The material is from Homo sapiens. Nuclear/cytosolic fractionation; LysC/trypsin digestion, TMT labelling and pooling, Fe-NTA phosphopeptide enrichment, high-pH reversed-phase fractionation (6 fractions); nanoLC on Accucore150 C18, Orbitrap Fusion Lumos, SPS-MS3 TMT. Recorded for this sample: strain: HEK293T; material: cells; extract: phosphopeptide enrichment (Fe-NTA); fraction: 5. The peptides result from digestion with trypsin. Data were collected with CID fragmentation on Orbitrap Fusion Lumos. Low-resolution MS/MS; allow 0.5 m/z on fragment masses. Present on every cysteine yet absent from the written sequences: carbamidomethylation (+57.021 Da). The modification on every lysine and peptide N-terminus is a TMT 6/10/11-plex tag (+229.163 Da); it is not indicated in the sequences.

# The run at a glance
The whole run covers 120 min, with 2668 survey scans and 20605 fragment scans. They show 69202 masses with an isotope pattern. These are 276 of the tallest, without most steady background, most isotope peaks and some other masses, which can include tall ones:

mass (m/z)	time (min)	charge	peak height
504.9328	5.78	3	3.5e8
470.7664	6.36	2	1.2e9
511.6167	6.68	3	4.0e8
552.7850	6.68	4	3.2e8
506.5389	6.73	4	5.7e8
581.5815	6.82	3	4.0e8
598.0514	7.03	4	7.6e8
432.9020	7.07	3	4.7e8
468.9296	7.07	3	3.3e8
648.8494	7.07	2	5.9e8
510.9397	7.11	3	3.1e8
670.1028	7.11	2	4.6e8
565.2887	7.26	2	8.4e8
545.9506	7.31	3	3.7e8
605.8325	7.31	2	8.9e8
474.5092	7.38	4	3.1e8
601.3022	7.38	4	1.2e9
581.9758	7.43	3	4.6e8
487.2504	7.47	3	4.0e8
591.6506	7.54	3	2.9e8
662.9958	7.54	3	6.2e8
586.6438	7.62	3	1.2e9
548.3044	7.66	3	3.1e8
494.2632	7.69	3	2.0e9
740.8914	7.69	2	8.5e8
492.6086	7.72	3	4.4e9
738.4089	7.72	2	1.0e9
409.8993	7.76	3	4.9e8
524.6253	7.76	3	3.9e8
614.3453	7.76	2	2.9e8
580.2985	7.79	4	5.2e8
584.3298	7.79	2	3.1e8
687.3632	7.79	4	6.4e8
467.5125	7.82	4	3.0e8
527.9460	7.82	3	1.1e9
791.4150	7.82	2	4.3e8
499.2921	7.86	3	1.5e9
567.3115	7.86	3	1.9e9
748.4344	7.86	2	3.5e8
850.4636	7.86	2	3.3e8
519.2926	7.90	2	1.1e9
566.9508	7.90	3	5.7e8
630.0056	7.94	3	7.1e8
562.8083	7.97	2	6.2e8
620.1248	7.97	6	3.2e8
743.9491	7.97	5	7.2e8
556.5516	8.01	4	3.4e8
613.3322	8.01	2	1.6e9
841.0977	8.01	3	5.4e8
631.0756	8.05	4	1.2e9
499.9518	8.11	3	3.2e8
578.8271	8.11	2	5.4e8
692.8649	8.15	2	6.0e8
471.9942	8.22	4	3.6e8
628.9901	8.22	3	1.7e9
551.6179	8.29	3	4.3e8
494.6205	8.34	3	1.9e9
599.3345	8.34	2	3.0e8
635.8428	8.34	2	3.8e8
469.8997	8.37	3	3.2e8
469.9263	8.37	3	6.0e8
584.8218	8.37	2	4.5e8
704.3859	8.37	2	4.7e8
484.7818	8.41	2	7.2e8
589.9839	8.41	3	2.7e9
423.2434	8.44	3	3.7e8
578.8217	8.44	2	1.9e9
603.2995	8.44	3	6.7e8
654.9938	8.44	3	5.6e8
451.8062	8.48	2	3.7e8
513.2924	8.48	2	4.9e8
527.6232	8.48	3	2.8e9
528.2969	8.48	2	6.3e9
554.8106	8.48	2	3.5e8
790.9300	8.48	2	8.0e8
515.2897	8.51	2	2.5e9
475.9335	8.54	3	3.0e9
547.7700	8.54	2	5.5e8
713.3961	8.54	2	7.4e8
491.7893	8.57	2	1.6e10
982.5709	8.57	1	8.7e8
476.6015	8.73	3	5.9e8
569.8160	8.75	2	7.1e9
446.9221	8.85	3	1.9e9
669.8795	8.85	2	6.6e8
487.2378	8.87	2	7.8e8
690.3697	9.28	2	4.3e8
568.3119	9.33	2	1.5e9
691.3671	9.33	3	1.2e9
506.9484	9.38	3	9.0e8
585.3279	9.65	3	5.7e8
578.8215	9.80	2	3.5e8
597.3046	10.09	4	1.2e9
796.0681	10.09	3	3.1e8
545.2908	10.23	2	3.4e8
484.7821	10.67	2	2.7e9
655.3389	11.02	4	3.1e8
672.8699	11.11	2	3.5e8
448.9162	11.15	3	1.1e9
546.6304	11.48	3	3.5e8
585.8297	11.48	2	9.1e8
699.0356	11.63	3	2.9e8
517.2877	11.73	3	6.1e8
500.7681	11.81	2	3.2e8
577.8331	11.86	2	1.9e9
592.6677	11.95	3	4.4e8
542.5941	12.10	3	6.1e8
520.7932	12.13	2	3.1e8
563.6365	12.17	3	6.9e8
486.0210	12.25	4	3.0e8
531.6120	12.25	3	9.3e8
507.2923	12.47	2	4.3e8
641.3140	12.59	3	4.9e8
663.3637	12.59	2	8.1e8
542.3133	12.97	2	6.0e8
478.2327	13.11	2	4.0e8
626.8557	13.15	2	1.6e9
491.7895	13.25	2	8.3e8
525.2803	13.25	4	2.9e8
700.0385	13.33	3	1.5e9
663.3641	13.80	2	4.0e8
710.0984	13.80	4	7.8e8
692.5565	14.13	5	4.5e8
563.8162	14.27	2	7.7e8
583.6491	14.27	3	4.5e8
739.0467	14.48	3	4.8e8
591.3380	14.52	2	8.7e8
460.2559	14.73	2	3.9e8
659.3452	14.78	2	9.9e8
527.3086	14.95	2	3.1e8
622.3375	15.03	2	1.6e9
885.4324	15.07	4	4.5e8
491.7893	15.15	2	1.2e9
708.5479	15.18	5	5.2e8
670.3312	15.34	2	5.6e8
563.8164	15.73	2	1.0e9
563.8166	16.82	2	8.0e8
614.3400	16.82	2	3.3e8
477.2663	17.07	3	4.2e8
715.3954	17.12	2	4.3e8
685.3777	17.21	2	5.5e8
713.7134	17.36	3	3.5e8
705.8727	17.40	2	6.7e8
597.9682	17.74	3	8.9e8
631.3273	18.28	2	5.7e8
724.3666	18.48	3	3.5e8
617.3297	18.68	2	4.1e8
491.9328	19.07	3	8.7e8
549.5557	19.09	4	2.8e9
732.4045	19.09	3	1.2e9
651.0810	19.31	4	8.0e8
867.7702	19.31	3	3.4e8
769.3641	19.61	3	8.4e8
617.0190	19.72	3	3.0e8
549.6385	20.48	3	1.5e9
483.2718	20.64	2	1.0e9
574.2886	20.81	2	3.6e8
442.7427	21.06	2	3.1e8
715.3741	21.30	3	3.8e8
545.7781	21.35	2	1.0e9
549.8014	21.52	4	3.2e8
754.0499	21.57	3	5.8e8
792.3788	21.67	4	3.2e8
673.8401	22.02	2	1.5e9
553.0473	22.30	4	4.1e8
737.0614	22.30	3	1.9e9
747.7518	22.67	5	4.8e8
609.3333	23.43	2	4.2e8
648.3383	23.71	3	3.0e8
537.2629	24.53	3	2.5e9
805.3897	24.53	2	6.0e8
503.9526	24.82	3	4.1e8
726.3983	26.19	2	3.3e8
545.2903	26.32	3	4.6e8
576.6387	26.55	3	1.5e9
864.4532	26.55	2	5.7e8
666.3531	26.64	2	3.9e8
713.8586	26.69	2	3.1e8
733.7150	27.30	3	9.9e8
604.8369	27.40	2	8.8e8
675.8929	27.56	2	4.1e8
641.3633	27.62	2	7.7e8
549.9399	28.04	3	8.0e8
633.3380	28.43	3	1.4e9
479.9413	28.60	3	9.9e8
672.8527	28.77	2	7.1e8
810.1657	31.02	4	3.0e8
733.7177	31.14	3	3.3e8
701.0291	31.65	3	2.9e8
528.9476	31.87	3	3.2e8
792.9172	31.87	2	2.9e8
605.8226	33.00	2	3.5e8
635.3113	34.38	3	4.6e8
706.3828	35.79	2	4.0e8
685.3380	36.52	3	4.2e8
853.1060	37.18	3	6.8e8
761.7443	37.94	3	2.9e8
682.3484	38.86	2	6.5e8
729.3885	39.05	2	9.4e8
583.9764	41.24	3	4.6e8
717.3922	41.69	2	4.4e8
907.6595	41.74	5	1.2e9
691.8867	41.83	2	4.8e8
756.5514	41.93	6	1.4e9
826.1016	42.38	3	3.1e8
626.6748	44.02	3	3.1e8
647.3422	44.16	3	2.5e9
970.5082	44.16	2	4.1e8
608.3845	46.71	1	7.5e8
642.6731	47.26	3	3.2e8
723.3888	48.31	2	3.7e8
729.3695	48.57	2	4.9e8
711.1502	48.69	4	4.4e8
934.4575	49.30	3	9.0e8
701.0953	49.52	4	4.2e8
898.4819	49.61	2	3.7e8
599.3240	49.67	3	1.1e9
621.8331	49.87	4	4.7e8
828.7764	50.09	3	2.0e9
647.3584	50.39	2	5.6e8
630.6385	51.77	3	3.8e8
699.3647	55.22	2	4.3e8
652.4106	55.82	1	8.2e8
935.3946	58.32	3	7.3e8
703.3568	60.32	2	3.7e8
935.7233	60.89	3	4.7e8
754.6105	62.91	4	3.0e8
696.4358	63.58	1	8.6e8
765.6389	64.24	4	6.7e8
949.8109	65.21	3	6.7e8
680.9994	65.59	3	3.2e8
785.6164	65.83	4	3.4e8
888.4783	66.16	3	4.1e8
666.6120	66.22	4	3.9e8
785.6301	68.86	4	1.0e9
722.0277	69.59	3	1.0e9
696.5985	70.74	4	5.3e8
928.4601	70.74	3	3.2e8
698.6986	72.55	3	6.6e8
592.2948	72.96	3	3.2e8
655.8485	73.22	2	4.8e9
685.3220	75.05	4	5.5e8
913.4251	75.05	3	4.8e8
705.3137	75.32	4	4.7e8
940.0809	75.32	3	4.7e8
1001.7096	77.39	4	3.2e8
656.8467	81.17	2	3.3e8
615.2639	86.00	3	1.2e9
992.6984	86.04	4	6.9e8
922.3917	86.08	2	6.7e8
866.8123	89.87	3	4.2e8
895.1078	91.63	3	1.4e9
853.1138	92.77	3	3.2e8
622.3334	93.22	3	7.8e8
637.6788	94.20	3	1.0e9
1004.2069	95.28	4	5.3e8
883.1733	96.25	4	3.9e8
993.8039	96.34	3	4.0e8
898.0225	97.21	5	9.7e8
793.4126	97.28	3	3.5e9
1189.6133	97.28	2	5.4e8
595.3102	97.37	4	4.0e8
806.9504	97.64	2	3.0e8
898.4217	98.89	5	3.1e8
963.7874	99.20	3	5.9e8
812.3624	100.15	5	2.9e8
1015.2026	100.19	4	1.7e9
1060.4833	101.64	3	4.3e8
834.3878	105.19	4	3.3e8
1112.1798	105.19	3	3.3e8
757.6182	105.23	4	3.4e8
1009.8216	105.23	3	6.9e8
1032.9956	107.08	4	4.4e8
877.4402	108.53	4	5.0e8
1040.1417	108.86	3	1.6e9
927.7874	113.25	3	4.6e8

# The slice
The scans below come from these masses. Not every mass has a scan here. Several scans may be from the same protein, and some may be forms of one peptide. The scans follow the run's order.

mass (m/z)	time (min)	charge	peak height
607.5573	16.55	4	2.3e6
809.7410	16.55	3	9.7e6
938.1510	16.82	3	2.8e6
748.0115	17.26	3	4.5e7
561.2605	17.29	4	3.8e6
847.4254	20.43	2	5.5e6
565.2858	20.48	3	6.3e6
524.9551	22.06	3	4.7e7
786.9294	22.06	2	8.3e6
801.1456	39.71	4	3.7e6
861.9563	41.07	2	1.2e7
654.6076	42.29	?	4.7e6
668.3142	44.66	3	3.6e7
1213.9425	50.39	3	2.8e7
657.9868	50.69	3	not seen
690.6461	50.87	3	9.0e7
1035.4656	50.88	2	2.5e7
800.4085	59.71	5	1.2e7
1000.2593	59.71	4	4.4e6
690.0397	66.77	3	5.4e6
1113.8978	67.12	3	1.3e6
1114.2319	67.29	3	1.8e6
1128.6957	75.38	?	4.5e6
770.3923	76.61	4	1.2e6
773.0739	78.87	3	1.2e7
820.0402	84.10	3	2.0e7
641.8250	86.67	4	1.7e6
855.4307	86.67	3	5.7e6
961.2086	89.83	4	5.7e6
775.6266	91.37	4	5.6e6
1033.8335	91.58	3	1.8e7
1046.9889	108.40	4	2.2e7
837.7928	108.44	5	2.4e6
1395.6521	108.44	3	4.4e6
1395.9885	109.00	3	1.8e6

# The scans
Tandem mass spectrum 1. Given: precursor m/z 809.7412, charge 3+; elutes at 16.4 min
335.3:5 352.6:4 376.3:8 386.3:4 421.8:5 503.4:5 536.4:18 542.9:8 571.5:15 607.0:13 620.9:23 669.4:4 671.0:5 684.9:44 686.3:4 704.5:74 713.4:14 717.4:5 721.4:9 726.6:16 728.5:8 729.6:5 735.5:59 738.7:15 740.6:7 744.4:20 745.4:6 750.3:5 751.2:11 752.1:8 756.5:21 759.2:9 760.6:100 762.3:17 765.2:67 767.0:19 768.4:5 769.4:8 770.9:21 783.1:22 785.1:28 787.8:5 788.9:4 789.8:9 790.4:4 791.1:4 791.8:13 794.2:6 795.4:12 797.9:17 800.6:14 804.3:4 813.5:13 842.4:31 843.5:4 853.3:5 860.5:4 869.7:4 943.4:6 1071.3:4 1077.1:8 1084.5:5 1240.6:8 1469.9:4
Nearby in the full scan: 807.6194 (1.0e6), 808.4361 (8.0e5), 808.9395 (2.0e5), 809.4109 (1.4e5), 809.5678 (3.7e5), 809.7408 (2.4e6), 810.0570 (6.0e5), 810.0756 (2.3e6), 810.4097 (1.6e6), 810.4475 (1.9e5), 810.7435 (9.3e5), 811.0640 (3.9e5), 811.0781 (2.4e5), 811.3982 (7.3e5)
Putative IDs:
1) RGPEVTSQGVQTSS[Phospho]PACK - 90%
2) RGPEVTSQGVQTS[Phospho]SPACK - 5%
The fragments leave the site open.
Marked peaks, taking the likeliest candidate: 335.3 b4++; 376.3 y1+; 386.3 b1+; 536.4 y2+; 542.9 b8++; 571.5 b9++; 620.9 b10++; 669.4 b4+; 684.9 b11++; 704.5 y4+; 726.6 b12-H2O++; 735.5 b12++; 740.6 a5+; 768.4 b5+; 770.9 y12-H2O++ or b13-NH3++; 813.5 b14-H3PO4++; 860.5 y6-H3PO4+; 869.7 b6+; 1084.5 b8+; 1240.6 b10+; 1469.9 b12+

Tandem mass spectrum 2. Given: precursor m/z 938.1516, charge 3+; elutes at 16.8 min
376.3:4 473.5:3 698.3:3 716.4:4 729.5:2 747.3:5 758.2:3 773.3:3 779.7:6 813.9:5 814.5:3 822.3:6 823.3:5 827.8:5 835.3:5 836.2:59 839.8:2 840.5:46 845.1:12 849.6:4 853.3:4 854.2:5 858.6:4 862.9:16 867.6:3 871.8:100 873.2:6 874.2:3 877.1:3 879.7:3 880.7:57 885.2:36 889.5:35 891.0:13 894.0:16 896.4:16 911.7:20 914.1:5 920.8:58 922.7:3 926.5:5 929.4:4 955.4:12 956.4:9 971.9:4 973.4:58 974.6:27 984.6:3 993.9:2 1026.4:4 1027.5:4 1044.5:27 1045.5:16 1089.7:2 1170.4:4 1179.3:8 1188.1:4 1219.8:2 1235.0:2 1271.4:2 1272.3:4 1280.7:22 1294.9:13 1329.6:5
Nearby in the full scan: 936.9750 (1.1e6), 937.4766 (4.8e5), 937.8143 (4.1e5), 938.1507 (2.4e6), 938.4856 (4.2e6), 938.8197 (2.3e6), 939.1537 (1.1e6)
Putative IDs:
1) QNSTLVGDKRS[Phospho]DPEQNEK - 80%
2) QNS[Phospho]TLVGDKRSDPEQNEK - 15%
The fragments leave the site open.
Marked peaks, taking the likeliest candidate: 376.3 y1+; 747.3 y4+; 813.9 b11-H3PO4++; 836.2 y10-H3PO4++; 862.9 b11++; 871.8 b12-H3PO4++; 885.2 y10++; 911.7 b12-H2O++ or b7-H2O+; 920.8 b12++; 955.4 y6-H2O+; 956.4 y6-H2O+ 13C; 973.4 y6+; 974.6 y6+ 13C; 984.6 b14-H3PO4++; 1027.5 b8-NH3+; 1044.5 b8+; 1045.5 b8+ 13C; 1170.4 b17-H3PO4++; 1179.3 y17-H3PO4++

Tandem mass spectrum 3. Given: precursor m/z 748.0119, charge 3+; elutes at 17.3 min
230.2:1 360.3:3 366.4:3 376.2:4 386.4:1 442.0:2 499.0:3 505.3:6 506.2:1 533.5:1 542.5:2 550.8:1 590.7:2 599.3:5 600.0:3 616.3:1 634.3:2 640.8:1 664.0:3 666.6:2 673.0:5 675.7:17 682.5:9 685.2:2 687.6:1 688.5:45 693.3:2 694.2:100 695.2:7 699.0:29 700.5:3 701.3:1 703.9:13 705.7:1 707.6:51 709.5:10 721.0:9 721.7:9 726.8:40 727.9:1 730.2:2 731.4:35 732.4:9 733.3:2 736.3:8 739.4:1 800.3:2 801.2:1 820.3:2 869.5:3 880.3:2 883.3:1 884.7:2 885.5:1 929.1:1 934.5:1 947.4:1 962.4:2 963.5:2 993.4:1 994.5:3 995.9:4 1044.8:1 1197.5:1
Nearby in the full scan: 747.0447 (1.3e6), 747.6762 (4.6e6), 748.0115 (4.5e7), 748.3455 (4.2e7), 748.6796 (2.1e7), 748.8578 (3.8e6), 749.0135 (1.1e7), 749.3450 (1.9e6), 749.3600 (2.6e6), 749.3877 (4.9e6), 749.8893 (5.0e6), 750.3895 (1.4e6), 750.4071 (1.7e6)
Putative IDs:
1) RFGEYNSNM[Oxidation]S[Phospho]PEEK - 99%
Marked peaks: 360.3 b4++; 366.4 y4++; 376.2 y1+; 442.0 b5++; 599.3 b8++; 634.3 y3+; 664.0 b9-H2O++; 673.0 b9++; 707.6 b10-H3PO4++; 731.4 y4+; 732.4 y4+ 13C; 800.3 y5-H3PO4+; 801.2 y5-H3PO4+ 13C; 869.5 b12++; 884.7 b13-H3PO4++

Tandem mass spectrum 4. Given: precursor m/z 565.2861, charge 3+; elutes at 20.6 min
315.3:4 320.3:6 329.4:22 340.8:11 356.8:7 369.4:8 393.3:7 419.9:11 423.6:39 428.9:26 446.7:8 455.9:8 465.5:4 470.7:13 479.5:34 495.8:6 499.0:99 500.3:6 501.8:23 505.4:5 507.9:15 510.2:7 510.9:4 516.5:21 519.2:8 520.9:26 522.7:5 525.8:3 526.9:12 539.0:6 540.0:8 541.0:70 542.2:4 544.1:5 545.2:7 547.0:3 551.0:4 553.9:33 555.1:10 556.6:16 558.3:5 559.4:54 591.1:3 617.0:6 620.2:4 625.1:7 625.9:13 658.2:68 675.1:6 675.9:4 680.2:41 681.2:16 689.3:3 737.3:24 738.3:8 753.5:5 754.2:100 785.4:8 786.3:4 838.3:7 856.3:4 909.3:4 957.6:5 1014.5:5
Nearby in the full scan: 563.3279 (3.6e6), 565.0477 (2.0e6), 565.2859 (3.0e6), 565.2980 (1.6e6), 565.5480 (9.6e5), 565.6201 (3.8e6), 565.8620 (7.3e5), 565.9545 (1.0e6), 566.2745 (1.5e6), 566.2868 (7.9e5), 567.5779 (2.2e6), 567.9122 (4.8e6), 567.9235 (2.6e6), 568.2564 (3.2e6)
Putative IDs:
1) LQSVQATGPSS[Phospho]PGR - 85%
2) LQSVQATGPS[Phospho]SPGR - 10%
The fragments leave the site open.
Marked peaks, taking the likeliest candidate: 329.4 b4++ or y3+; 340.8 y6++; 369.4 y7++; 419.9 y8++; 428.9 b6++; 479.5 b7++; 499.0 b8-H2O++; 507.9 b8++; 519.2 y10++; 556.6 b9++; 558.3 b3+; 559.4 parent-H2O+++; 680.2 y6+; 681.2 y6+ 13C; 737.3 y7+; 738.3 y7+ 13C; 785.4 b5+; 786.3 b5+ 13C; 838.3 y8+; 909.3 y9+; 957.6 b7+; 1014.5 b8+

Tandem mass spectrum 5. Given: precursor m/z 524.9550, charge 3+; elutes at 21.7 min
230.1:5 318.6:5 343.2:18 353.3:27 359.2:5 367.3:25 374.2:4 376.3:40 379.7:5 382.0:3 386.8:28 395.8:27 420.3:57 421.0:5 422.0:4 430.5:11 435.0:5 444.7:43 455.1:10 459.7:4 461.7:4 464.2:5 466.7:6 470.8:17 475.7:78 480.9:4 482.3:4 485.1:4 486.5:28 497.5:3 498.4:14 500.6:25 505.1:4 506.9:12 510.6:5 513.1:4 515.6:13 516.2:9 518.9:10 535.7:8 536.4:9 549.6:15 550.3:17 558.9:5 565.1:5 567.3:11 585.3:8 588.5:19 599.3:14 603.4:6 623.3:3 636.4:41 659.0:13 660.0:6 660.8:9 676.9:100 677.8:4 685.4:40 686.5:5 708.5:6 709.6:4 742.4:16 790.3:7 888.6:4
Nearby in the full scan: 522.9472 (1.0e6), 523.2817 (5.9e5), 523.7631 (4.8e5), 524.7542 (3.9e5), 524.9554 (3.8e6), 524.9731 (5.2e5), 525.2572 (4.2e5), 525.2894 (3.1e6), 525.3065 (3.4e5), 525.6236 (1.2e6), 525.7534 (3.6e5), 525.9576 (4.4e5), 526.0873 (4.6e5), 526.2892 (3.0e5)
Putative IDs:
1) EAHS[Phospho]PGPLVK - 99%
Marked peaks: 318.6 b4-H3PO4++; 343.2 y4++; 367.3 b5-H3PO4++; 376.3 y1+; 395.8 b6-H3PO4++; 420.3 y6++; 444.7 b6++; 455.1 y7-H3PO4++; 475.7 y2+; 558.9 y9-H3PO4++; 567.3 b3+; 588.5 y3+; 636.4 b4-H3PO4+; 685.4 y4+; 686.5 y4+ 13C; 742.4 y5+; 790.3 b6-H3PO4+; 888.6 b6+

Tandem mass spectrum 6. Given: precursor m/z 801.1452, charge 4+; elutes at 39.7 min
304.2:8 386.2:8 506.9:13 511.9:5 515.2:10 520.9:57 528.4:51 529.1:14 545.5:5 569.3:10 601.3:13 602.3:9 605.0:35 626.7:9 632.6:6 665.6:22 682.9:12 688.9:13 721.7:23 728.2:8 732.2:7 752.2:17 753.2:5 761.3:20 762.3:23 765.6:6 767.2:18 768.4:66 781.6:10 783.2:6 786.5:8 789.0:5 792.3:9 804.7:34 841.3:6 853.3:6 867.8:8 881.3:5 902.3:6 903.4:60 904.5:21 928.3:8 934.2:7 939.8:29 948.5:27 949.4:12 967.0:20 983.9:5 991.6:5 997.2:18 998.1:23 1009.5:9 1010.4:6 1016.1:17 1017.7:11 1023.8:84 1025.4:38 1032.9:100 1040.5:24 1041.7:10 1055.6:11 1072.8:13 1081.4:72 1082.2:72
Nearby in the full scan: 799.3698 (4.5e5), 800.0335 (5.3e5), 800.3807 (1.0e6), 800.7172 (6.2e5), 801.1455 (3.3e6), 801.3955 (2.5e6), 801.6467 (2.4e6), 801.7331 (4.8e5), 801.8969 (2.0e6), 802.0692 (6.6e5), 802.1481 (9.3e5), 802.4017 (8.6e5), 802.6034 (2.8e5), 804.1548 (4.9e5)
Putative IDs:
1) GVESSDVHPAPTVQQMSS[Phospho]PKPAEER - 80%
2) GVESSDVHPAPTVQQMS[Phospho]SPKPAEER - 15%
The fragments leave the site open.
Marked peaks, taking the likeliest candidate: 304.2 y2+; 386.2 b2+; 515.2 b3+; 520.9 b8++; 528.4 y7++; 569.3 b9++; 601.3 y5+; 605.0 b10++; 665.6 y15+++; 767.2 y18+++; 881.3 b15++; 903.4 b7+; 904.5 b7+ 13C; 934.2 b23-H3PO4+++; 983.9 y16-H3PO4++; 1025.4 b18-H3PO4++; 1032.9 y16++; 1040.5 b8+; 1055.6 y7+; 1081.4 y17++

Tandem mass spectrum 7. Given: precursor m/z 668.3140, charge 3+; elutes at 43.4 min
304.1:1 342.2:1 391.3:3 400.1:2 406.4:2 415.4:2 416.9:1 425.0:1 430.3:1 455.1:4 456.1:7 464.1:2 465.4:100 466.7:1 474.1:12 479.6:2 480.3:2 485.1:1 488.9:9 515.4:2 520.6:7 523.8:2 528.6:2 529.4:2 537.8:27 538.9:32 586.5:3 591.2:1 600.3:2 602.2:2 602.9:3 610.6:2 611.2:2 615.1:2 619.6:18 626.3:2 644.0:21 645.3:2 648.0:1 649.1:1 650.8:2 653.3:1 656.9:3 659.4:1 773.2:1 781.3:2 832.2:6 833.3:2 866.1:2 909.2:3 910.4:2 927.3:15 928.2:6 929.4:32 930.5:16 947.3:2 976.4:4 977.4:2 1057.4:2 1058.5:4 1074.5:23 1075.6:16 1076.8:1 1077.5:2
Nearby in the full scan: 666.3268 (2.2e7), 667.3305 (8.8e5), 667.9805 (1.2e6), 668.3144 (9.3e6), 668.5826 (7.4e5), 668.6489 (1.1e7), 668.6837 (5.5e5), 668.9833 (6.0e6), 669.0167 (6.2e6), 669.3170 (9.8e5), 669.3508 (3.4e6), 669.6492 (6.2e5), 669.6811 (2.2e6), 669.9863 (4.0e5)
Putative IDs:
1) TS[Phospho]SLTQFPPSQSEER - 40%
2) TSS[Phospho]LTQFPPSQSEER - 35%
3) T[Phospho]SSLTQFPPSQSEER - 25%
The fragments leave the site open.
Marked peaks, taking the likeliest candidate: 465.4 y8++; 488.9 b7-H3PO4++; 537.8 b7++; 538.9 y9++; 602.9 y10++; 832.2 y7+; 833.3 y7+ 13C; 927.3 b6+; 928.2 b6+ 13C; 929.4 y8+; 930.5 y8+ 13C; 976.4 b7-H3PO4+; 977.4 b7-H3PO4+ 13C; 1058.5 y9-H2O+; 1074.5 b7+; 1075.6 b7+ 13C

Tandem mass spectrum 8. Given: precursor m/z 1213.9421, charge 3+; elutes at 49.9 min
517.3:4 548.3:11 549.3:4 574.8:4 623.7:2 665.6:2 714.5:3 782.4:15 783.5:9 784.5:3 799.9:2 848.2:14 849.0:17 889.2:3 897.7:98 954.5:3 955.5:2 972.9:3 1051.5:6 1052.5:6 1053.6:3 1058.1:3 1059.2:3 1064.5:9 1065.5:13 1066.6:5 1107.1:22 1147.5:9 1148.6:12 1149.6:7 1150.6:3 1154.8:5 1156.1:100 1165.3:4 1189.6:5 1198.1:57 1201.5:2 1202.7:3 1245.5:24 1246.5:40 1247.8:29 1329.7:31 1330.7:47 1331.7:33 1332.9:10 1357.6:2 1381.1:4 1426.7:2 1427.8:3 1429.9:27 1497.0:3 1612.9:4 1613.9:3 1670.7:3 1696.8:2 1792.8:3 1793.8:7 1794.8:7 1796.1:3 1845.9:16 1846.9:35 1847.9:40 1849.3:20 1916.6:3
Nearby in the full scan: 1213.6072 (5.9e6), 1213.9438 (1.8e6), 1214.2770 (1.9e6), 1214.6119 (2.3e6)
Putative IDs: no reliable match

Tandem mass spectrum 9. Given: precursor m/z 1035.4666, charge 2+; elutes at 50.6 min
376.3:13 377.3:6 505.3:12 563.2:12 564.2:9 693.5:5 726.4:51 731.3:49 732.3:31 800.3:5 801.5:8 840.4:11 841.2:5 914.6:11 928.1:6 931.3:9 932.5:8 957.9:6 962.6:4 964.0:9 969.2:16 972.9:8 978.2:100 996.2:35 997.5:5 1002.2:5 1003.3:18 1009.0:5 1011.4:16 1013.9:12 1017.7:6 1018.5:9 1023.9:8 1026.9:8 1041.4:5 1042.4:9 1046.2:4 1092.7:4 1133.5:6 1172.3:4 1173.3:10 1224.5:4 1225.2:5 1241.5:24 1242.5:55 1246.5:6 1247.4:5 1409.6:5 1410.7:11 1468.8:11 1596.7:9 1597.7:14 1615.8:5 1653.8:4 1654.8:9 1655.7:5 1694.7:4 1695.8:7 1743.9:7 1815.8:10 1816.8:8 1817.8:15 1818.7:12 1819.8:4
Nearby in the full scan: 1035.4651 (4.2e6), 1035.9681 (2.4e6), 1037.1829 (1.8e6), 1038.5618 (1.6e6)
Putative IDs:
1) FGEYNSNMS[Phospho]PEEK - 98%
Marked peaks: 376.3 y1+; 505.3 y2+; 563.2 b3+; 726.4 b4+; 731.3 y4+; 800.3 y5-H3PO4+; 840.4 b5+; 841.2 b5+ 13C; 931.3 y6-H3PO4+; 1011.4 y6-H2O+; 1041.4 b7+; 1241.5 b9-H3PO4+; 1246.5 y9-H3PO4+; 1247.4 y9-H3PO4+ 13C; 1409.6 y10-H3PO4+; 1596.7 b12-H3PO4+; 1694.7 b12+

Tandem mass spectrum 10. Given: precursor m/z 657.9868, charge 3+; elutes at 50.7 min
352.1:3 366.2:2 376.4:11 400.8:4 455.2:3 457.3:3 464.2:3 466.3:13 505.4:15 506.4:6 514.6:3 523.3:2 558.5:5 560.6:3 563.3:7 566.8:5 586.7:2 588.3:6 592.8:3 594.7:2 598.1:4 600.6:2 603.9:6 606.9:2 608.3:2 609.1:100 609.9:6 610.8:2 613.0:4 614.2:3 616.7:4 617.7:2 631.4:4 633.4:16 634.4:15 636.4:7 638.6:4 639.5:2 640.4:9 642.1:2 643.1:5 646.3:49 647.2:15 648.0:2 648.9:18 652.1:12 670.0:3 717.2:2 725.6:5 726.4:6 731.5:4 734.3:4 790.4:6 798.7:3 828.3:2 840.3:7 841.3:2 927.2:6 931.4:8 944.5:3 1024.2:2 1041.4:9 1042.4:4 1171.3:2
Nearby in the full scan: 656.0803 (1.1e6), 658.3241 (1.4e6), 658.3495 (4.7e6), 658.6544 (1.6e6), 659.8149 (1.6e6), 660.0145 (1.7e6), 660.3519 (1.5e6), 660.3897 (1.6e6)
Against scan 9, this peptide measures about 97.98 Da lighter. Recurring here: scan 9's b3+, b4+, b5+, b7+, y1+, y2+ and y4+.
Putative IDs:
1) FGEYNSNMS[Dehydrated]PEEK - 90%
Marked peaks: 376.4 y1+; 466.3 y6++; 505.4 y2+; 506.4 y2+ 13C; 523.3 y7++; 563.3 b3+; 566.8 y8++; 652.1 parent-H2O+++; 726.4 b4+; 731.5 y4+; 840.3 b5+; 841.3 b5+ 13C; 931.4 y6+; 1041.4 b7+; 1042.4 b7+ 13C

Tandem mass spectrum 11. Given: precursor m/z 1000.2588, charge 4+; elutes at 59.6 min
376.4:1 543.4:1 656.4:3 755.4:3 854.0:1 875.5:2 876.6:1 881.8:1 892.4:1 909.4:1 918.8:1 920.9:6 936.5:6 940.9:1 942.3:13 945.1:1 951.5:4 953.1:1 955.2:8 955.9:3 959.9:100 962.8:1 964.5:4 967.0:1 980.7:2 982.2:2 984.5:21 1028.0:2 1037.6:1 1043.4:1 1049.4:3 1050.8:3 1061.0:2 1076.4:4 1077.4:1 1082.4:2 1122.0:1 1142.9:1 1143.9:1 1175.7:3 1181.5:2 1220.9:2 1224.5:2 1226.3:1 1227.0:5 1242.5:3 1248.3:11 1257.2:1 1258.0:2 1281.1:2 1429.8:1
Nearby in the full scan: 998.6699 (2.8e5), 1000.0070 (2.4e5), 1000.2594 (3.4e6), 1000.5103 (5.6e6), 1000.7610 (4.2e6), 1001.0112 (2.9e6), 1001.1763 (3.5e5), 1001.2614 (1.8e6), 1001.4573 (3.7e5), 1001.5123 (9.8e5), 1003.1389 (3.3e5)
Putative IDs:
1) EIAIVHS[Phospho]DAEKEQEEEEQKQEM[Oxidation]EVK - 90%
Marked peaks: 656.4 b4+; 755.4 b5+; 942.3 y17+++; 980.7 y18+++; 1049.4 y20-H3PO4+++

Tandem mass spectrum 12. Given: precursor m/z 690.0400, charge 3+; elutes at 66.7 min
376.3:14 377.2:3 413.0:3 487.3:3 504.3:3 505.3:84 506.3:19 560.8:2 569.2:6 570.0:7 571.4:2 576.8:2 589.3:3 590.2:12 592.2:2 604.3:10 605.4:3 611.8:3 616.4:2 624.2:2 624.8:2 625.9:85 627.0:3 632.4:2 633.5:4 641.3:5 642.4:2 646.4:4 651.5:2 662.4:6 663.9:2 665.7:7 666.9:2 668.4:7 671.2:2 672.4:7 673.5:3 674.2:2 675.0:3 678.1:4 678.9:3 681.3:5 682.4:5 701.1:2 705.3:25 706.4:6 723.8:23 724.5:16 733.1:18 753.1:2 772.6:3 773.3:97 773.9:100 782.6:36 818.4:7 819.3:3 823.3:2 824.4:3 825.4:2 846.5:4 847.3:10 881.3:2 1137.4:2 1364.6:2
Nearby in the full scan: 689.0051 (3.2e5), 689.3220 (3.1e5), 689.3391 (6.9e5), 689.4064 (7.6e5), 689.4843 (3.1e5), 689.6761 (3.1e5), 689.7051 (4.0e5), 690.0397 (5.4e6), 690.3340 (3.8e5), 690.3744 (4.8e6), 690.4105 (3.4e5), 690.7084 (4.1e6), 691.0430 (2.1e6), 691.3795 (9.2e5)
Putative IDs:
1) S[Phospho]QVEQQQLITVEK - 99%
Marked peaks: 376.3 y1+; 377.2 y1+ 13C; 487.3 y2-H2O+; 505.3 y2+ or b6++; 569.2 b7++; 604.3 y3+; 605.4 y3+ 13C; 625.9 b8++; 633.5 b9-H3PO4++; 682.4 b9++; 705.3 y4+; 706.4 y4+ 13C; 723.8 b10-H2O++; 733.1 b10++; 772.6 y11++; 773.3 b11-H2O++; 782.6 b11++; 818.4 y5+; 819.3 y5+ 13C; 847.3 b12++; 881.3 b5+; 1137.4 b7+

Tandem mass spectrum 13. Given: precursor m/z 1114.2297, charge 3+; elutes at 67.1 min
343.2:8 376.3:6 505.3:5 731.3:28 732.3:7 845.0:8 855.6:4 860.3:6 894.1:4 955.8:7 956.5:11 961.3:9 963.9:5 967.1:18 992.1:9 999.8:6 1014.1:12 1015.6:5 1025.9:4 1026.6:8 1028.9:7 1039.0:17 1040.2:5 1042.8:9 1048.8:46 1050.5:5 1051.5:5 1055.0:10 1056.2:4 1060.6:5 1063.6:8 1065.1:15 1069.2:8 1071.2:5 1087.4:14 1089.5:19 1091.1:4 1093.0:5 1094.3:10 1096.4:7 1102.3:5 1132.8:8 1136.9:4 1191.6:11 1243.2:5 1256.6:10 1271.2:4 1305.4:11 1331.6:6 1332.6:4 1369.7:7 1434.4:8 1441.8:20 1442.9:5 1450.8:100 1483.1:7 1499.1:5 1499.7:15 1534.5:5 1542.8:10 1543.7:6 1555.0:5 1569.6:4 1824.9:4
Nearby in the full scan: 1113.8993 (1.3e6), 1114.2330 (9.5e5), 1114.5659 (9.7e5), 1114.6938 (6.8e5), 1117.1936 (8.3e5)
Putative IDs:
1) IPATEQTN[Deamidated]QVIEKAS[Phospho]DSEEPEEK - 55%
2) IPATEQTNQ[Deamidated]VIEKAS[Phospho]DSEEPEEK - 20%
3) IPATEQ[Deamidated]TNQVIEKAS[Phospho]DSEEPEEK - 10%
Marked peaks, taking the likeliest candidate: 343.2 b1+; 376.3 y1+; 505.3 y2+; 731.3 y4+; 732.3 y4+ 13C; 845.0 y11-H3PO4++; 860.3 y5+; 894.1 y11++; 956.5 b13++; 992.1 b14++; 1026.6 b15-H3PO4++; 1191.6 y8+; 1256.6 b19-H3PO4++; 1305.4 b20-H3PO4++; 1331.6 y10-H3PO4+; 1332.6 y10-H3PO4+ 13C; 1369.7 b21-H3PO4++; 1434.4 b22-H3PO4++; 1450.8 y22-H3PO4++ or y21++; 1483.1 b22++; 1499.7 y22++; 1555.0 b12+

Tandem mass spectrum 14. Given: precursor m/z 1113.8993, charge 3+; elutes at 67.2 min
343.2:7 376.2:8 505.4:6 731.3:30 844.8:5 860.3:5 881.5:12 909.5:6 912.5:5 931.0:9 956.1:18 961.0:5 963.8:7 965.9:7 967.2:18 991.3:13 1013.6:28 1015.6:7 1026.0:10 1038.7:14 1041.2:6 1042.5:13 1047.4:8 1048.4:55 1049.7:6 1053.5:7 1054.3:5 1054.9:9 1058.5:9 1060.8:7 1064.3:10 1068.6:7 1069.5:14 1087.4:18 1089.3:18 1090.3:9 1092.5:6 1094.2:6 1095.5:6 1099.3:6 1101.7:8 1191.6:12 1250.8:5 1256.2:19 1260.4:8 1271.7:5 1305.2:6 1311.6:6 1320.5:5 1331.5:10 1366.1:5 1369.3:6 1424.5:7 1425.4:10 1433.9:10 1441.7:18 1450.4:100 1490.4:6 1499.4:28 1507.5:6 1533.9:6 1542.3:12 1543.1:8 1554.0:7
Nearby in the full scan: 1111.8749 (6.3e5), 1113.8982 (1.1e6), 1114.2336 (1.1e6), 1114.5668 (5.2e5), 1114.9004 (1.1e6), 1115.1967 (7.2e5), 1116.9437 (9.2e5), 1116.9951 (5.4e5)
Putative IDs:
1) IPATEQTNQVIEKASDS[Phospho]EEPEEK - 70%
2) IPATEQTNQVIEKAS[Phospho]DSEEPEEK - 30%
The fragments leave the site open.
Marked peaks, taking the likeliest candidate: 343.2 b1+; 376.2 y1+; 505.4 y2+; 731.3 y4+; 860.3 y5+; 909.5 y12-H3PO4++; 956.1 b13++; 991.3 b14++; 1026.0 b15-H2O++; 1058.5 y7-H3PO4+; 1064.3 y14++; 1092.5 b16++; 1191.6 b18-H3PO4++; 1256.2 b19-H3PO4++; 1260.4 y9-H3PO4+; 1311.6 b10+; 1331.5 y10-H3PO4+; 1366.1 y20-H3PO4++; 1369.3 b21-H3PO4++; 1433.9 b22-H3PO4++; 1441.7 y21-H2O++; 1450.4 y22-H3PO4++ or y21++; 1490.4 y22-H2O++; 1499.4 y22++; 1554.0 b12+

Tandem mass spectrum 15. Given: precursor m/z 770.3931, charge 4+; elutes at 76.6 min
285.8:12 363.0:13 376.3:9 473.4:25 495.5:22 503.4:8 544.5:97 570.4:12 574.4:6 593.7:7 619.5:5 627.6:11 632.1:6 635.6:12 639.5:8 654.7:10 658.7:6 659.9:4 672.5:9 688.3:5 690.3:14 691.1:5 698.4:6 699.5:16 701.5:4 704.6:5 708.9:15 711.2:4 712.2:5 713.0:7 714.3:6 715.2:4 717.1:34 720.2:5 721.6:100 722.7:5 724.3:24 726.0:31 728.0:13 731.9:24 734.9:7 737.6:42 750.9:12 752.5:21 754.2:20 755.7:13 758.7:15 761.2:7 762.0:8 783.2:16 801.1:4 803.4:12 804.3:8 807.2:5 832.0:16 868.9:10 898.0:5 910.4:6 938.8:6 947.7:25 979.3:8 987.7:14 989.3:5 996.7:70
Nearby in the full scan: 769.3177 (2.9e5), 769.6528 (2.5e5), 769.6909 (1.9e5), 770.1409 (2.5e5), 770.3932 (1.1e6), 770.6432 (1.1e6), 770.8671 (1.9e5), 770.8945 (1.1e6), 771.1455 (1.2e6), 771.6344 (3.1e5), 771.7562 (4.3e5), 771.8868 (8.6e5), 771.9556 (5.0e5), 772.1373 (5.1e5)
Putative IDs:
1) NLSPTPAS[Phospho]PNQGPPPQVPVS[Phospho]PGPPK - 60%
2) NLS[Phospho]PTPASPNQGPPPQVPVS[Phospho]PGPPK - 25%
3) NLSPT[Phospho]PASPNQGPPPQVPVS[Phospho]PGPPK - 15%
The fragments leave the site open.
Marked peaks, taking the likeliest candidate: 285.8 y3++; 363.0 y5++; 376.3 y1+; 473.4 y2+; 544.5 b3+ or y8++; 570.4 y3+; 627.6 y4+; 688.3 b12-H3PO4++; 737.6 b12++; 783.2 y14-H3PO4++; 803.4 y13++; 832.0 y14++; 898.0 b16-H3PO4++; 910.4 b7+; 947.7 b17-H3PO4++; 987.7 b17-H2O++; 996.7 b17++

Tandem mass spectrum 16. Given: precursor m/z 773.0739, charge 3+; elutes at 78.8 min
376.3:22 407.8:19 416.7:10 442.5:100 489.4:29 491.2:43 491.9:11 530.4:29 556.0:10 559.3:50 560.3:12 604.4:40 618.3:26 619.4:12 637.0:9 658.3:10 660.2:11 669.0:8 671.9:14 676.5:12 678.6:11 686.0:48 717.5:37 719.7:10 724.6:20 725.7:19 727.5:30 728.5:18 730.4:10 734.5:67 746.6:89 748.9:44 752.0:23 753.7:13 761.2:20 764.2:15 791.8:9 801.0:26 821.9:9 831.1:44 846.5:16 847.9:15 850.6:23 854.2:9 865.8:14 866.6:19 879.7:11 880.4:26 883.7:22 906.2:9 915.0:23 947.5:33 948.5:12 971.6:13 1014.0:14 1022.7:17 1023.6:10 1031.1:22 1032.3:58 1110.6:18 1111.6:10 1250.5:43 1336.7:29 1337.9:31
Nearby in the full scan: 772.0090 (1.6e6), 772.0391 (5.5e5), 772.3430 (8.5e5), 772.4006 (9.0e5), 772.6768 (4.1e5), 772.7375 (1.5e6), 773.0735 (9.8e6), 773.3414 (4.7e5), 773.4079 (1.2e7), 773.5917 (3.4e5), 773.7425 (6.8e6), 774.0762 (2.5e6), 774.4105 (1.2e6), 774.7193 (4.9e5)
Putative IDs:
1) SLEVRS[Phospho]PEYTEVELK - 99%
Marked peaks: 376.3 y1+; 407.8 b5++; 442.5 b6-H3PO4++; 489.4 y2+; 491.2 b6++ or b7-H3PO4++; 556.0 y7++; 559.3 b3+; 560.3 b3+ 13C; 604.4 b8++; 618.3 y3+; 619.4 y3+ 13C; 637.0 b9-H3PO4++; 658.3 b4+; 669.0 y9++; 686.0 b9++; 717.5 y4+; 727.5 b10-H2O++; 752.0 b11-H3PO4++; 801.0 b11++; 846.5 y5+; 850.6 b12++; 865.8 b13-H3PO4++; 880.4 y12++; 915.0 b13++; 947.5 y6+; 948.5 y6+ 13C; 971.6 b14++; 1110.6 y7+; 1111.6 y7+ 13C; 1336.7 y9+; 1337.9 y9+ 13C

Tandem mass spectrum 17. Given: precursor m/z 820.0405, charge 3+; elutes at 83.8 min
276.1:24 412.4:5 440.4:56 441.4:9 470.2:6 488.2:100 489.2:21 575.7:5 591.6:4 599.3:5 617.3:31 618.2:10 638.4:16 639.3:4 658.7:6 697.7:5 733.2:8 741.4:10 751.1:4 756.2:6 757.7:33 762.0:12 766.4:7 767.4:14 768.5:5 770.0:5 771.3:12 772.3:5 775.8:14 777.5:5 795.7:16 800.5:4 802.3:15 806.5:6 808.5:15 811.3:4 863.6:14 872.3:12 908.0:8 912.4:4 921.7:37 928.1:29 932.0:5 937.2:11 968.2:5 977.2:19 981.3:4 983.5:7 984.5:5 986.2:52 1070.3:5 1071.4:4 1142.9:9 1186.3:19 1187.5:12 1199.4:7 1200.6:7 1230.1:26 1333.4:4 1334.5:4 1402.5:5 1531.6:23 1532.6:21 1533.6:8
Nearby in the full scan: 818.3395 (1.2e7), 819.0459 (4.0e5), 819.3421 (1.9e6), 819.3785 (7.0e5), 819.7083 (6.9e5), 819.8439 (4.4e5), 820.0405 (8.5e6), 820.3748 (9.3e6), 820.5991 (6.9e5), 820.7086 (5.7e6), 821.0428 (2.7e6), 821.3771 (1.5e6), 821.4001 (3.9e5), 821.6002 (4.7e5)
Putative IDs:
1) PLPTFPTSECTS[Phospho]DVEPDTR - 50%
2) PLPTFPTS[Phospho]ECTSDVEPDTR - 25%
3) PLPTFPTSECT[Phospho]SDVEPDTR - 15%
4) PLPTFPT[Phospho]SECTSDVEPDTR - 5%
The fragments leave the site open.
Marked peaks, taking the likeliest candidate: 276.1 y2+; 412.4 a2+; 440.4 b2+; 441.4 b2+ 13C; 470.2 y4-H2O+; 488.2 y4+; 489.2 y4+ 13C; 599.3 y5-H2O+; 617.3 y5+; 618.2 y5+ 13C; 638.4 b4+; 639.3 b4+ 13C; 767.4 b5-H2O+; 768.5 b5-H2O+ 13C; 872.3 b13++ or b14-H3PO4++; 921.7 b14++; 937.2 b15-H3PO4++; 977.2 b15-H2O++; 981.3 y8-NH3+; 983.5 b7+; 984.5 b7+ 13C; 986.2 b15++; 1142.9 b18++

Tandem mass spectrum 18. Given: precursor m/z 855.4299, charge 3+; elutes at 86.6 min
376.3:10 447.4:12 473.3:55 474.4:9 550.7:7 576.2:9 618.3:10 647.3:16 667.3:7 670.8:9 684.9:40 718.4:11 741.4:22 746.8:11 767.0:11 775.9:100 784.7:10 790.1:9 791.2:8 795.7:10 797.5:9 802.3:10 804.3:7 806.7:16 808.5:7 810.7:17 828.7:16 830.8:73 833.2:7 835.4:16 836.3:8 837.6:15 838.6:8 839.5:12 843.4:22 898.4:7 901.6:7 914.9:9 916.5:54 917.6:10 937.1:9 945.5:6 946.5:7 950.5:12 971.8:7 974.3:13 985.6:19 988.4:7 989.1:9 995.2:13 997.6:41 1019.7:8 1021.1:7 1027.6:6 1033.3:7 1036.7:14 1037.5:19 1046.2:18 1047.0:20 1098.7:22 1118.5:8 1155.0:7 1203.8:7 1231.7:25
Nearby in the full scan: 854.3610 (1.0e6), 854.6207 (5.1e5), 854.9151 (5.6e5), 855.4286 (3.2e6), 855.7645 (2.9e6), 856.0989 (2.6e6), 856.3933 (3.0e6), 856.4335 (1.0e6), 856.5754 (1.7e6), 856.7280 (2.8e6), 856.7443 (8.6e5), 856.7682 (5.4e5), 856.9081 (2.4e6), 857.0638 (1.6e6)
Putative IDs:
1) QDPFQESGLHLS[Phospho]PTAAEAK - 98%
Marked peaks: 376.3 y1+; 447.4 y2+; 473.3 b2+; 474.4 b2+ 13C; 576.2 y3+; 618.3 y10-H3PO4++; 647.3 y4+; 667.3 y10++; 684.9 b10++; 718.4 y5+; 741.4 b11++; 775.9 b12-H3PO4++; 898.4 y7-H2O+; 916.5 y7+; 917.6 y7+ 13C; 950.5 b15-H2O++; 974.3 b6+; 985.6 y8-H3PO4+; 989.1 y16-H2O++; 995.2 b16++; 997.6 y17-H3PO4++ or y16++; 1046.2 b18-H3PO4++; 1047.0 y17++; 1098.7 y9-H3PO4+; 1118.5 b8+; 1231.7 b9+

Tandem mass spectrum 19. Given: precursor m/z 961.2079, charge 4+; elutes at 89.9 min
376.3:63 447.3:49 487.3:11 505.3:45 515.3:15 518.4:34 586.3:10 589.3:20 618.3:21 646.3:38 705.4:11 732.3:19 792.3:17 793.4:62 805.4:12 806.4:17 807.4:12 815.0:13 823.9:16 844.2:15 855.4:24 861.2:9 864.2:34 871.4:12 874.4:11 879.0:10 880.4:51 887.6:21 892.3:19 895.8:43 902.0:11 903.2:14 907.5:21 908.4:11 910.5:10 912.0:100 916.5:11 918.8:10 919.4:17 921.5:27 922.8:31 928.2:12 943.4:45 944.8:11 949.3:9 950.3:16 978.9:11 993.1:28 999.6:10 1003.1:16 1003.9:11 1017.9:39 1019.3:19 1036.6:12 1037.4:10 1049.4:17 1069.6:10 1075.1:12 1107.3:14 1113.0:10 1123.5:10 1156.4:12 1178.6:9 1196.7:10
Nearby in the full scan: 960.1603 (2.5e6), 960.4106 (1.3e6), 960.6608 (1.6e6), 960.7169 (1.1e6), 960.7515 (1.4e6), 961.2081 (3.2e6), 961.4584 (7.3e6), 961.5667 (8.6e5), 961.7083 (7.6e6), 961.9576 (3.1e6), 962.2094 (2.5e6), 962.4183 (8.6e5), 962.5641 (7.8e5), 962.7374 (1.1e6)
Putative IDs:
1) ESASSSTASPPSSS[Phospho]TAIFQPSETVSSTESSLEK - 25%
2) ESASSSTAS[Phospho]PPSSSTAIFQPSETVSSTESSLEK - 20%
3) ESASSSTASPPSSST[Phospho]AIFQPSETVSSTESSLEK - 10%
4) ESASSSTASPPSS[Phospho]STAIFQPSETVSSTESSLEK - 10%
The fragments leave the site open.
Marked peaks, taking the likeliest candidate: 376.3 y1+; 487.3 y2-H2O+; 505.3 y2+; 586.3 b4-H2O+; 618.3 y3+; 705.4 y4+; 792.3 y5+; 823.9 b16-H3PO4++; 855.4 y14++; 880.4 b17-H3PO4++; 919.4 y15++; 921.5 y6+; 993.1 y16++; 1003.1 b18++; 1017.9 b19-H3PO4++; 1178.6 y9-H2O+; 1196.7 y9+

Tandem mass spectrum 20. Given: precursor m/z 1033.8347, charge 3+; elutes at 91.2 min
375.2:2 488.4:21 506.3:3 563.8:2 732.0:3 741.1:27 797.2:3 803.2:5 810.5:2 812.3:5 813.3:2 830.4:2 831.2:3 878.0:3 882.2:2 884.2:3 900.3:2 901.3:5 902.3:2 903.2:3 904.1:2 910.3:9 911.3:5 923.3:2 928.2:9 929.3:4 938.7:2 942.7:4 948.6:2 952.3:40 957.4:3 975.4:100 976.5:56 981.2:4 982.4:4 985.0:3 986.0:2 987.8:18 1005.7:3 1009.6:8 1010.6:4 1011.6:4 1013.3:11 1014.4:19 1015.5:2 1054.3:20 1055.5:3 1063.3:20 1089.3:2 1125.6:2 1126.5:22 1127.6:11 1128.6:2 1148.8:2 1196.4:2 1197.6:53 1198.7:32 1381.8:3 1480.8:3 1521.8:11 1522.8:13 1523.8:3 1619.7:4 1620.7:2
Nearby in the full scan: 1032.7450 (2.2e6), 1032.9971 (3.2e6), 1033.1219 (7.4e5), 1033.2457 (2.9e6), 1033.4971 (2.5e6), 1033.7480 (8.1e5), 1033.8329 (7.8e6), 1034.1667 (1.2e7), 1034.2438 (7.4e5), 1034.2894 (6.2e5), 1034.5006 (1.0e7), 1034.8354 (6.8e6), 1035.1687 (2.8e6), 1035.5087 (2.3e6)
Putative IDs:
1) AGSNEDPILAPSGT[Phospho]PPPTIPPDETFGGR - 85%
Marked peaks: 488.4 y9++; 732.0 y14-H2O++; 741.1 y14++; 803.2 b6+; 831.2 y15++; 952.3 y18++; 975.4 y9+; 976.5 y9+ 13C; 987.8 y19++; 1013.3 b8+; 1014.4 b19-H3PO4++; 1054.3 b19-H2O++; 1063.3 b19++; 1126.5 b9+; 1127.6 b9+ 13C; 1197.6 b10+; 1198.7 b10+ 13C; 1381.8 b12+; 1480.8 y14+; 1521.8 b14-H3PO4+; 1619.7 b14+

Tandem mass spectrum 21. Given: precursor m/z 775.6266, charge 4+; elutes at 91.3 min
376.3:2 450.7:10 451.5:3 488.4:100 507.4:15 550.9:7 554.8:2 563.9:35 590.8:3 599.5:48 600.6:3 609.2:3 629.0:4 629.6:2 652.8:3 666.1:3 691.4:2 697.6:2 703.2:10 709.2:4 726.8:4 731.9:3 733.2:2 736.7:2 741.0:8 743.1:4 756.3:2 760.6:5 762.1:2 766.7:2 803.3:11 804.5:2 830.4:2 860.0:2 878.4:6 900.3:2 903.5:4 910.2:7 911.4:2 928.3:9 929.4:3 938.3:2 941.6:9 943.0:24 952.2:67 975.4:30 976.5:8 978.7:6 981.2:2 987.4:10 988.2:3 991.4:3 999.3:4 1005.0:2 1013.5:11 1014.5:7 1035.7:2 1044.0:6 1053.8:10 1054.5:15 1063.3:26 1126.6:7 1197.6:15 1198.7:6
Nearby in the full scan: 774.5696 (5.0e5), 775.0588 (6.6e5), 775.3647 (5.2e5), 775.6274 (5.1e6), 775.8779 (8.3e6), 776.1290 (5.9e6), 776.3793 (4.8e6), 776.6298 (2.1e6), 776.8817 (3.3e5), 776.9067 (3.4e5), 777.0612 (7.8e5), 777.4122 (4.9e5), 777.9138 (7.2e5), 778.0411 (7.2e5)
Same neutral mass as scan 20, in a different charge state and at about the same time. The peaks in common include that scan's b9+, b10+, b19++, y9+, y9++, y14++, y18++ and y19++.
Putative IDs:
1) AGSNEDPILAPSGT[Phospho]PPPTIPPDETFGGR - 80%
2) AGSNEDPILAPSGTPPPT[Phospho]IPPDETFGGR - 5%
The fragments leave the site open.
Marked peaks, taking the likeliest candidate: 450.7 b7++; 488.4 y9++; 507.4 b8++; 563.9 b9++; 599.5 b10++; 741.0 y14++; 803.3 b6+; 860.0 y16++; 878.4 y8+; 943.0 y18-H2O++; 952.2 y18++; 975.4 y9+; 976.5 y9+ 13C; 987.4 y19++; 1013.5 b8+; 1014.5 b8+ 13C; 1044.0 y20++; 1063.3 b19++; 1126.6 b9+; 1197.6 b10+; 1198.7 b10+ 13C

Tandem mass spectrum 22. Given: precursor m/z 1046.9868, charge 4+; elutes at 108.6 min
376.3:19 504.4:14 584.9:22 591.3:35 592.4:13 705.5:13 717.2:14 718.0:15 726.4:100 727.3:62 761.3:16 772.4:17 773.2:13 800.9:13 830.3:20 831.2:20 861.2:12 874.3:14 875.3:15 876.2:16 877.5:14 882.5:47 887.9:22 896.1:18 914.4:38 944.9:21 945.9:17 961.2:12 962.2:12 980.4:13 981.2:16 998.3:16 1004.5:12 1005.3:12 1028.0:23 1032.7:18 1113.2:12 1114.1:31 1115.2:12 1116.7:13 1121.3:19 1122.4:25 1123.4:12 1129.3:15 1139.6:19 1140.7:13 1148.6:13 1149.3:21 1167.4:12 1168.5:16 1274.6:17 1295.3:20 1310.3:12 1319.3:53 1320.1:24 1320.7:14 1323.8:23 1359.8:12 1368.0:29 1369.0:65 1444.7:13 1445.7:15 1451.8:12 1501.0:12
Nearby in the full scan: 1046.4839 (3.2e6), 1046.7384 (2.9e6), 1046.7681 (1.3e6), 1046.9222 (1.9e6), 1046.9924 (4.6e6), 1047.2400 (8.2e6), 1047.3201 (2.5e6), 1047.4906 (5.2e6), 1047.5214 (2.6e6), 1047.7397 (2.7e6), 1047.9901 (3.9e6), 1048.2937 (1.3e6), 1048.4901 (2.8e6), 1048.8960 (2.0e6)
Putative IDs:
1) TLDSDISCPLLESDLAY[Phospho]SDDDVPSVYEN[Deamidated]GLSQK - 90%
Marked peaks: 376.3 y1+; 504.4 y2+; 584.9 y8++; 591.3 y3+; 592.4 y3+ 13C; 726.4 y11++; 761.3 b5+ or y5+; 874.3 b6+; 980.4 b16++; 1121.3 b8+; 1149.3 y18++; 1168.5 y8+; 1368.0 b22++; 1444.7 b11+; 1451.8 y11+

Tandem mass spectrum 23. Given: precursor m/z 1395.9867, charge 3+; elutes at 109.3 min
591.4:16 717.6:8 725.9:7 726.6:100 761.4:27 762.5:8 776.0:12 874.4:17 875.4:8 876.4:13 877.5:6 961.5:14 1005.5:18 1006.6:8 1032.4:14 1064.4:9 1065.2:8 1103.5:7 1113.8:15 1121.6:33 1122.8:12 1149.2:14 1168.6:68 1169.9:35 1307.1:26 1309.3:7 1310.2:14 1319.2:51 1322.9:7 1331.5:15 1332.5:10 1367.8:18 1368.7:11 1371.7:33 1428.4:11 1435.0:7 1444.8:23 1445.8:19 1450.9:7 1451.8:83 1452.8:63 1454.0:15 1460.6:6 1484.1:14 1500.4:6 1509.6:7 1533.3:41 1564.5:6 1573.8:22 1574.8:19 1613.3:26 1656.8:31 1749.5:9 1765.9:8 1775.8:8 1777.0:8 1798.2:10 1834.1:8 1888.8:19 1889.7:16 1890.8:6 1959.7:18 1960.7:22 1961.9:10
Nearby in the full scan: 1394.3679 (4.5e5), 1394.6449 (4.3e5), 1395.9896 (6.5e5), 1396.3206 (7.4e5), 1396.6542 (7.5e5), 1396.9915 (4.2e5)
Putative IDs:
1) TLDSDISCPLLESDLAYS[Phospho]DDDVPSVYEN[Deamidated]GLSQK selected as M+1 - 85%
Marked peaks: 591.4 y3+; 726.6 y11++; 761.4 b5+ or y5+; 776.0 y12++; 874.4 b6+; 875.4 b6+ 13C; 876.4 y6+; 877.5 y6+ 13C; 961.5 b7+; 1005.5 y7+; 1006.6 y7+ 13C; 1032.4 y16++; 1103.5 b8-H2O+; 1113.8 y17++; 1121.6 b8+; 1149.2 y18++; 1168.6 y8+; 1309.3 b21-H2O++; 1331.5 b10+; 1332.5 b10+ 13C; 1367.8 b22++; 1444.8 b11+; 1445.8 b11+ 13C; 1450.9 b24-H2O++; 1451.8 y11+; 1452.8 y11+ 13C; 1460.6 b25-H3PO4++; 1484.1 y24++ or y25-H3PO4++; 1500.4 b25-H2O++; 1509.6 b25++; 1573.8 b12+; 1574.8 b12+ 13C; 1775.8 b14+; 1798.2 b30++; 1888.8 b15+; 1889.7 b15+ 13C; 1959.7 b16+; 1960.7 b16+ 13C

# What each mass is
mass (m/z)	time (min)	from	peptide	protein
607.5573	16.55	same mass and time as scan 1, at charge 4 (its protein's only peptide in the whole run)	RGPEVTSQGVQTSS[Phospho]PACK (site uncertain)	ATXN2 (rests on one peptide)
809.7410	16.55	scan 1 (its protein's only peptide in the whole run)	RGPEVTSQGVQTSS[Phospho]PACK (site uncertain)	ATXN2 (rests on one peptide)
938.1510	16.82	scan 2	QNSTLVGDKRS[Phospho]DPEQNEK (site uncertain)	ATAD2
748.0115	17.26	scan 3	RFGEYNSNM[Oxidation]S[Phospho]PEEK	NOP14
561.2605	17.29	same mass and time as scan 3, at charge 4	RFGEYNSNM[Oxidation]S[Phospho]PEEK	NOP14
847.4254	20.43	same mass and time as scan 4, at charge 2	LQSVQATGPSS[Phospho]PGR (site uncertain)	MCC
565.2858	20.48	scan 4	LQSVQATGPSS[Phospho]PGR (site uncertain)	MCC
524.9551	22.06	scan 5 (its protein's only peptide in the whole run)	EAHS[Phospho]PGPLVK	MSX2 (rests on one peptide)
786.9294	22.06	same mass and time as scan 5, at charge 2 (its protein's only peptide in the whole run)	EAHS[Phospho]PGPLVK	MSX2 (rests on one peptide)
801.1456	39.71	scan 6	GVESSDVHPAPTVQQMSS[Phospho]PKPAEER (site uncertain)	RBM20
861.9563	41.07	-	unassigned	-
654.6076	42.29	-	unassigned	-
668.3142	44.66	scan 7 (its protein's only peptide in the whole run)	TS[Phospho]SLTQFPPSQSEER (site uncertain)	RANBP3 (rests on one peptide)
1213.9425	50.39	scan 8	unassigned	-
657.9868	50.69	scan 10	FGEYNSNMS[Dehydrated]PEEK	NOP14
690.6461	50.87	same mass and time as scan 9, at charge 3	FGEYNSNMS[Phospho]PEEK	NOP14
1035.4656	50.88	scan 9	FGEYNSNMS[Phospho]PEEK	NOP14
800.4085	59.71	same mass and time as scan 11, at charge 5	EIAIVHS[Phospho]DAEKEQEEEEQKQEM[Oxidation]EVK	PNN
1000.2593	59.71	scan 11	EIAIVHS[Phospho]DAEKEQEEEEQKQEM[Oxidation]EVK	PNN
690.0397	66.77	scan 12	S[Phospho]QVEQQQLITVEK	ATAD2
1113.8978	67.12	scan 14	IPATEQTNQVIEKASDS[Phospho]EEPEEK (site uncertain)	LNPK
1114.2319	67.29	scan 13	IPATEQTN[Deamidated]QVIEKAS[Phospho]DSEEPEEK (uncertain)	LNPK
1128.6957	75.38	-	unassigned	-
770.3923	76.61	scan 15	NLSPTPAS[Phospho]PNQGPPPQVPVS[Phospho]PGPPK (site uncertain)	LNPK
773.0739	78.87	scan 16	SLEVRS[Phospho]PEYTEVELK	RBM20
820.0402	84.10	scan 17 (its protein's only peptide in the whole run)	PLPTFPTSECTS[Phospho]DVEPDTR (site uncertain)	DDX54 (rests on one peptide)
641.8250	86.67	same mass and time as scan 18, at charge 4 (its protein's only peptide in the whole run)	QDPFQESGLHLS[Phospho]PTAAEAK	NHERF2 (rests on one peptide)
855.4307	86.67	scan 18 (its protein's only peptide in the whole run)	QDPFQESGLHLS[Phospho]PTAAEAK	NHERF2 (rests on one peptide)
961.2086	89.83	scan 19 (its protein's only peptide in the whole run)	ESASSSTASPPSSS[Phospho]TAIFQPSETVSSTESSLEK (only a guess)	TEF, if the peptide is right (rests on one peptide)
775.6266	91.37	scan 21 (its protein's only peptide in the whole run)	AGSNEDPILAPSGT[Phospho]PPPTIPPDETFGGR (site uncertain)	PELP1 (rests on one peptide)
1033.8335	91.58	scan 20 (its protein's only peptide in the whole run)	AGSNEDPILAPSGT[Phospho]PPPTIPPDETFGGR	PELP1 (rests on one peptide)
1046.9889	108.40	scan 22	TLDSDISCPLLESDLAY[Phospho]SDDDVPSVYEN[Deamidated]GLSQK	ATAD2
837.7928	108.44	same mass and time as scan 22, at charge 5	TLDSDISCPLLESDLAY[Phospho]SDDDVPSVYEN[Deamidated]GLSQK	ATAD2
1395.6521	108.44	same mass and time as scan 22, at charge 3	TLDSDISCPLLESDLAY[Phospho]SDDDVPSVYEN[Deamidated]GLSQK	ATAD2
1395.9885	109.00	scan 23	TLDSDISCPLLESDLAYS[Phospho]DDDVPSVYEN[Deamidated]GLSQK selected as M+1	ATAD2

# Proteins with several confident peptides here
- Scans 2, 12, 22 and 23: 3 peptides of ATPase family AAA domain-containing protein 2 (ATAD2, Q6PL18). These scans cover residues 734-766, 1129-1146 and 1302-1314 of its 1390 residues.
- Scans 3, 9 and 10: 2 peptides of Nucleolar protein 14 (NOP14, P78316). These scans cover residues 87-100 of its 857 residues.
- Scans 6 and 16: 2 peptides of RNA-binding protein 20 (RBM20, Q5T481). These scans cover residues 1031-1055 and 1115-1129 of its 1227 residues.
- Scans 13, 14 and 15: 2 peptides of Endoplasmic reticulum junction formation protein lunapark (LNPK, Q9C0E8). These scans cover residues 175-199 and 370-392 of its 428 residues.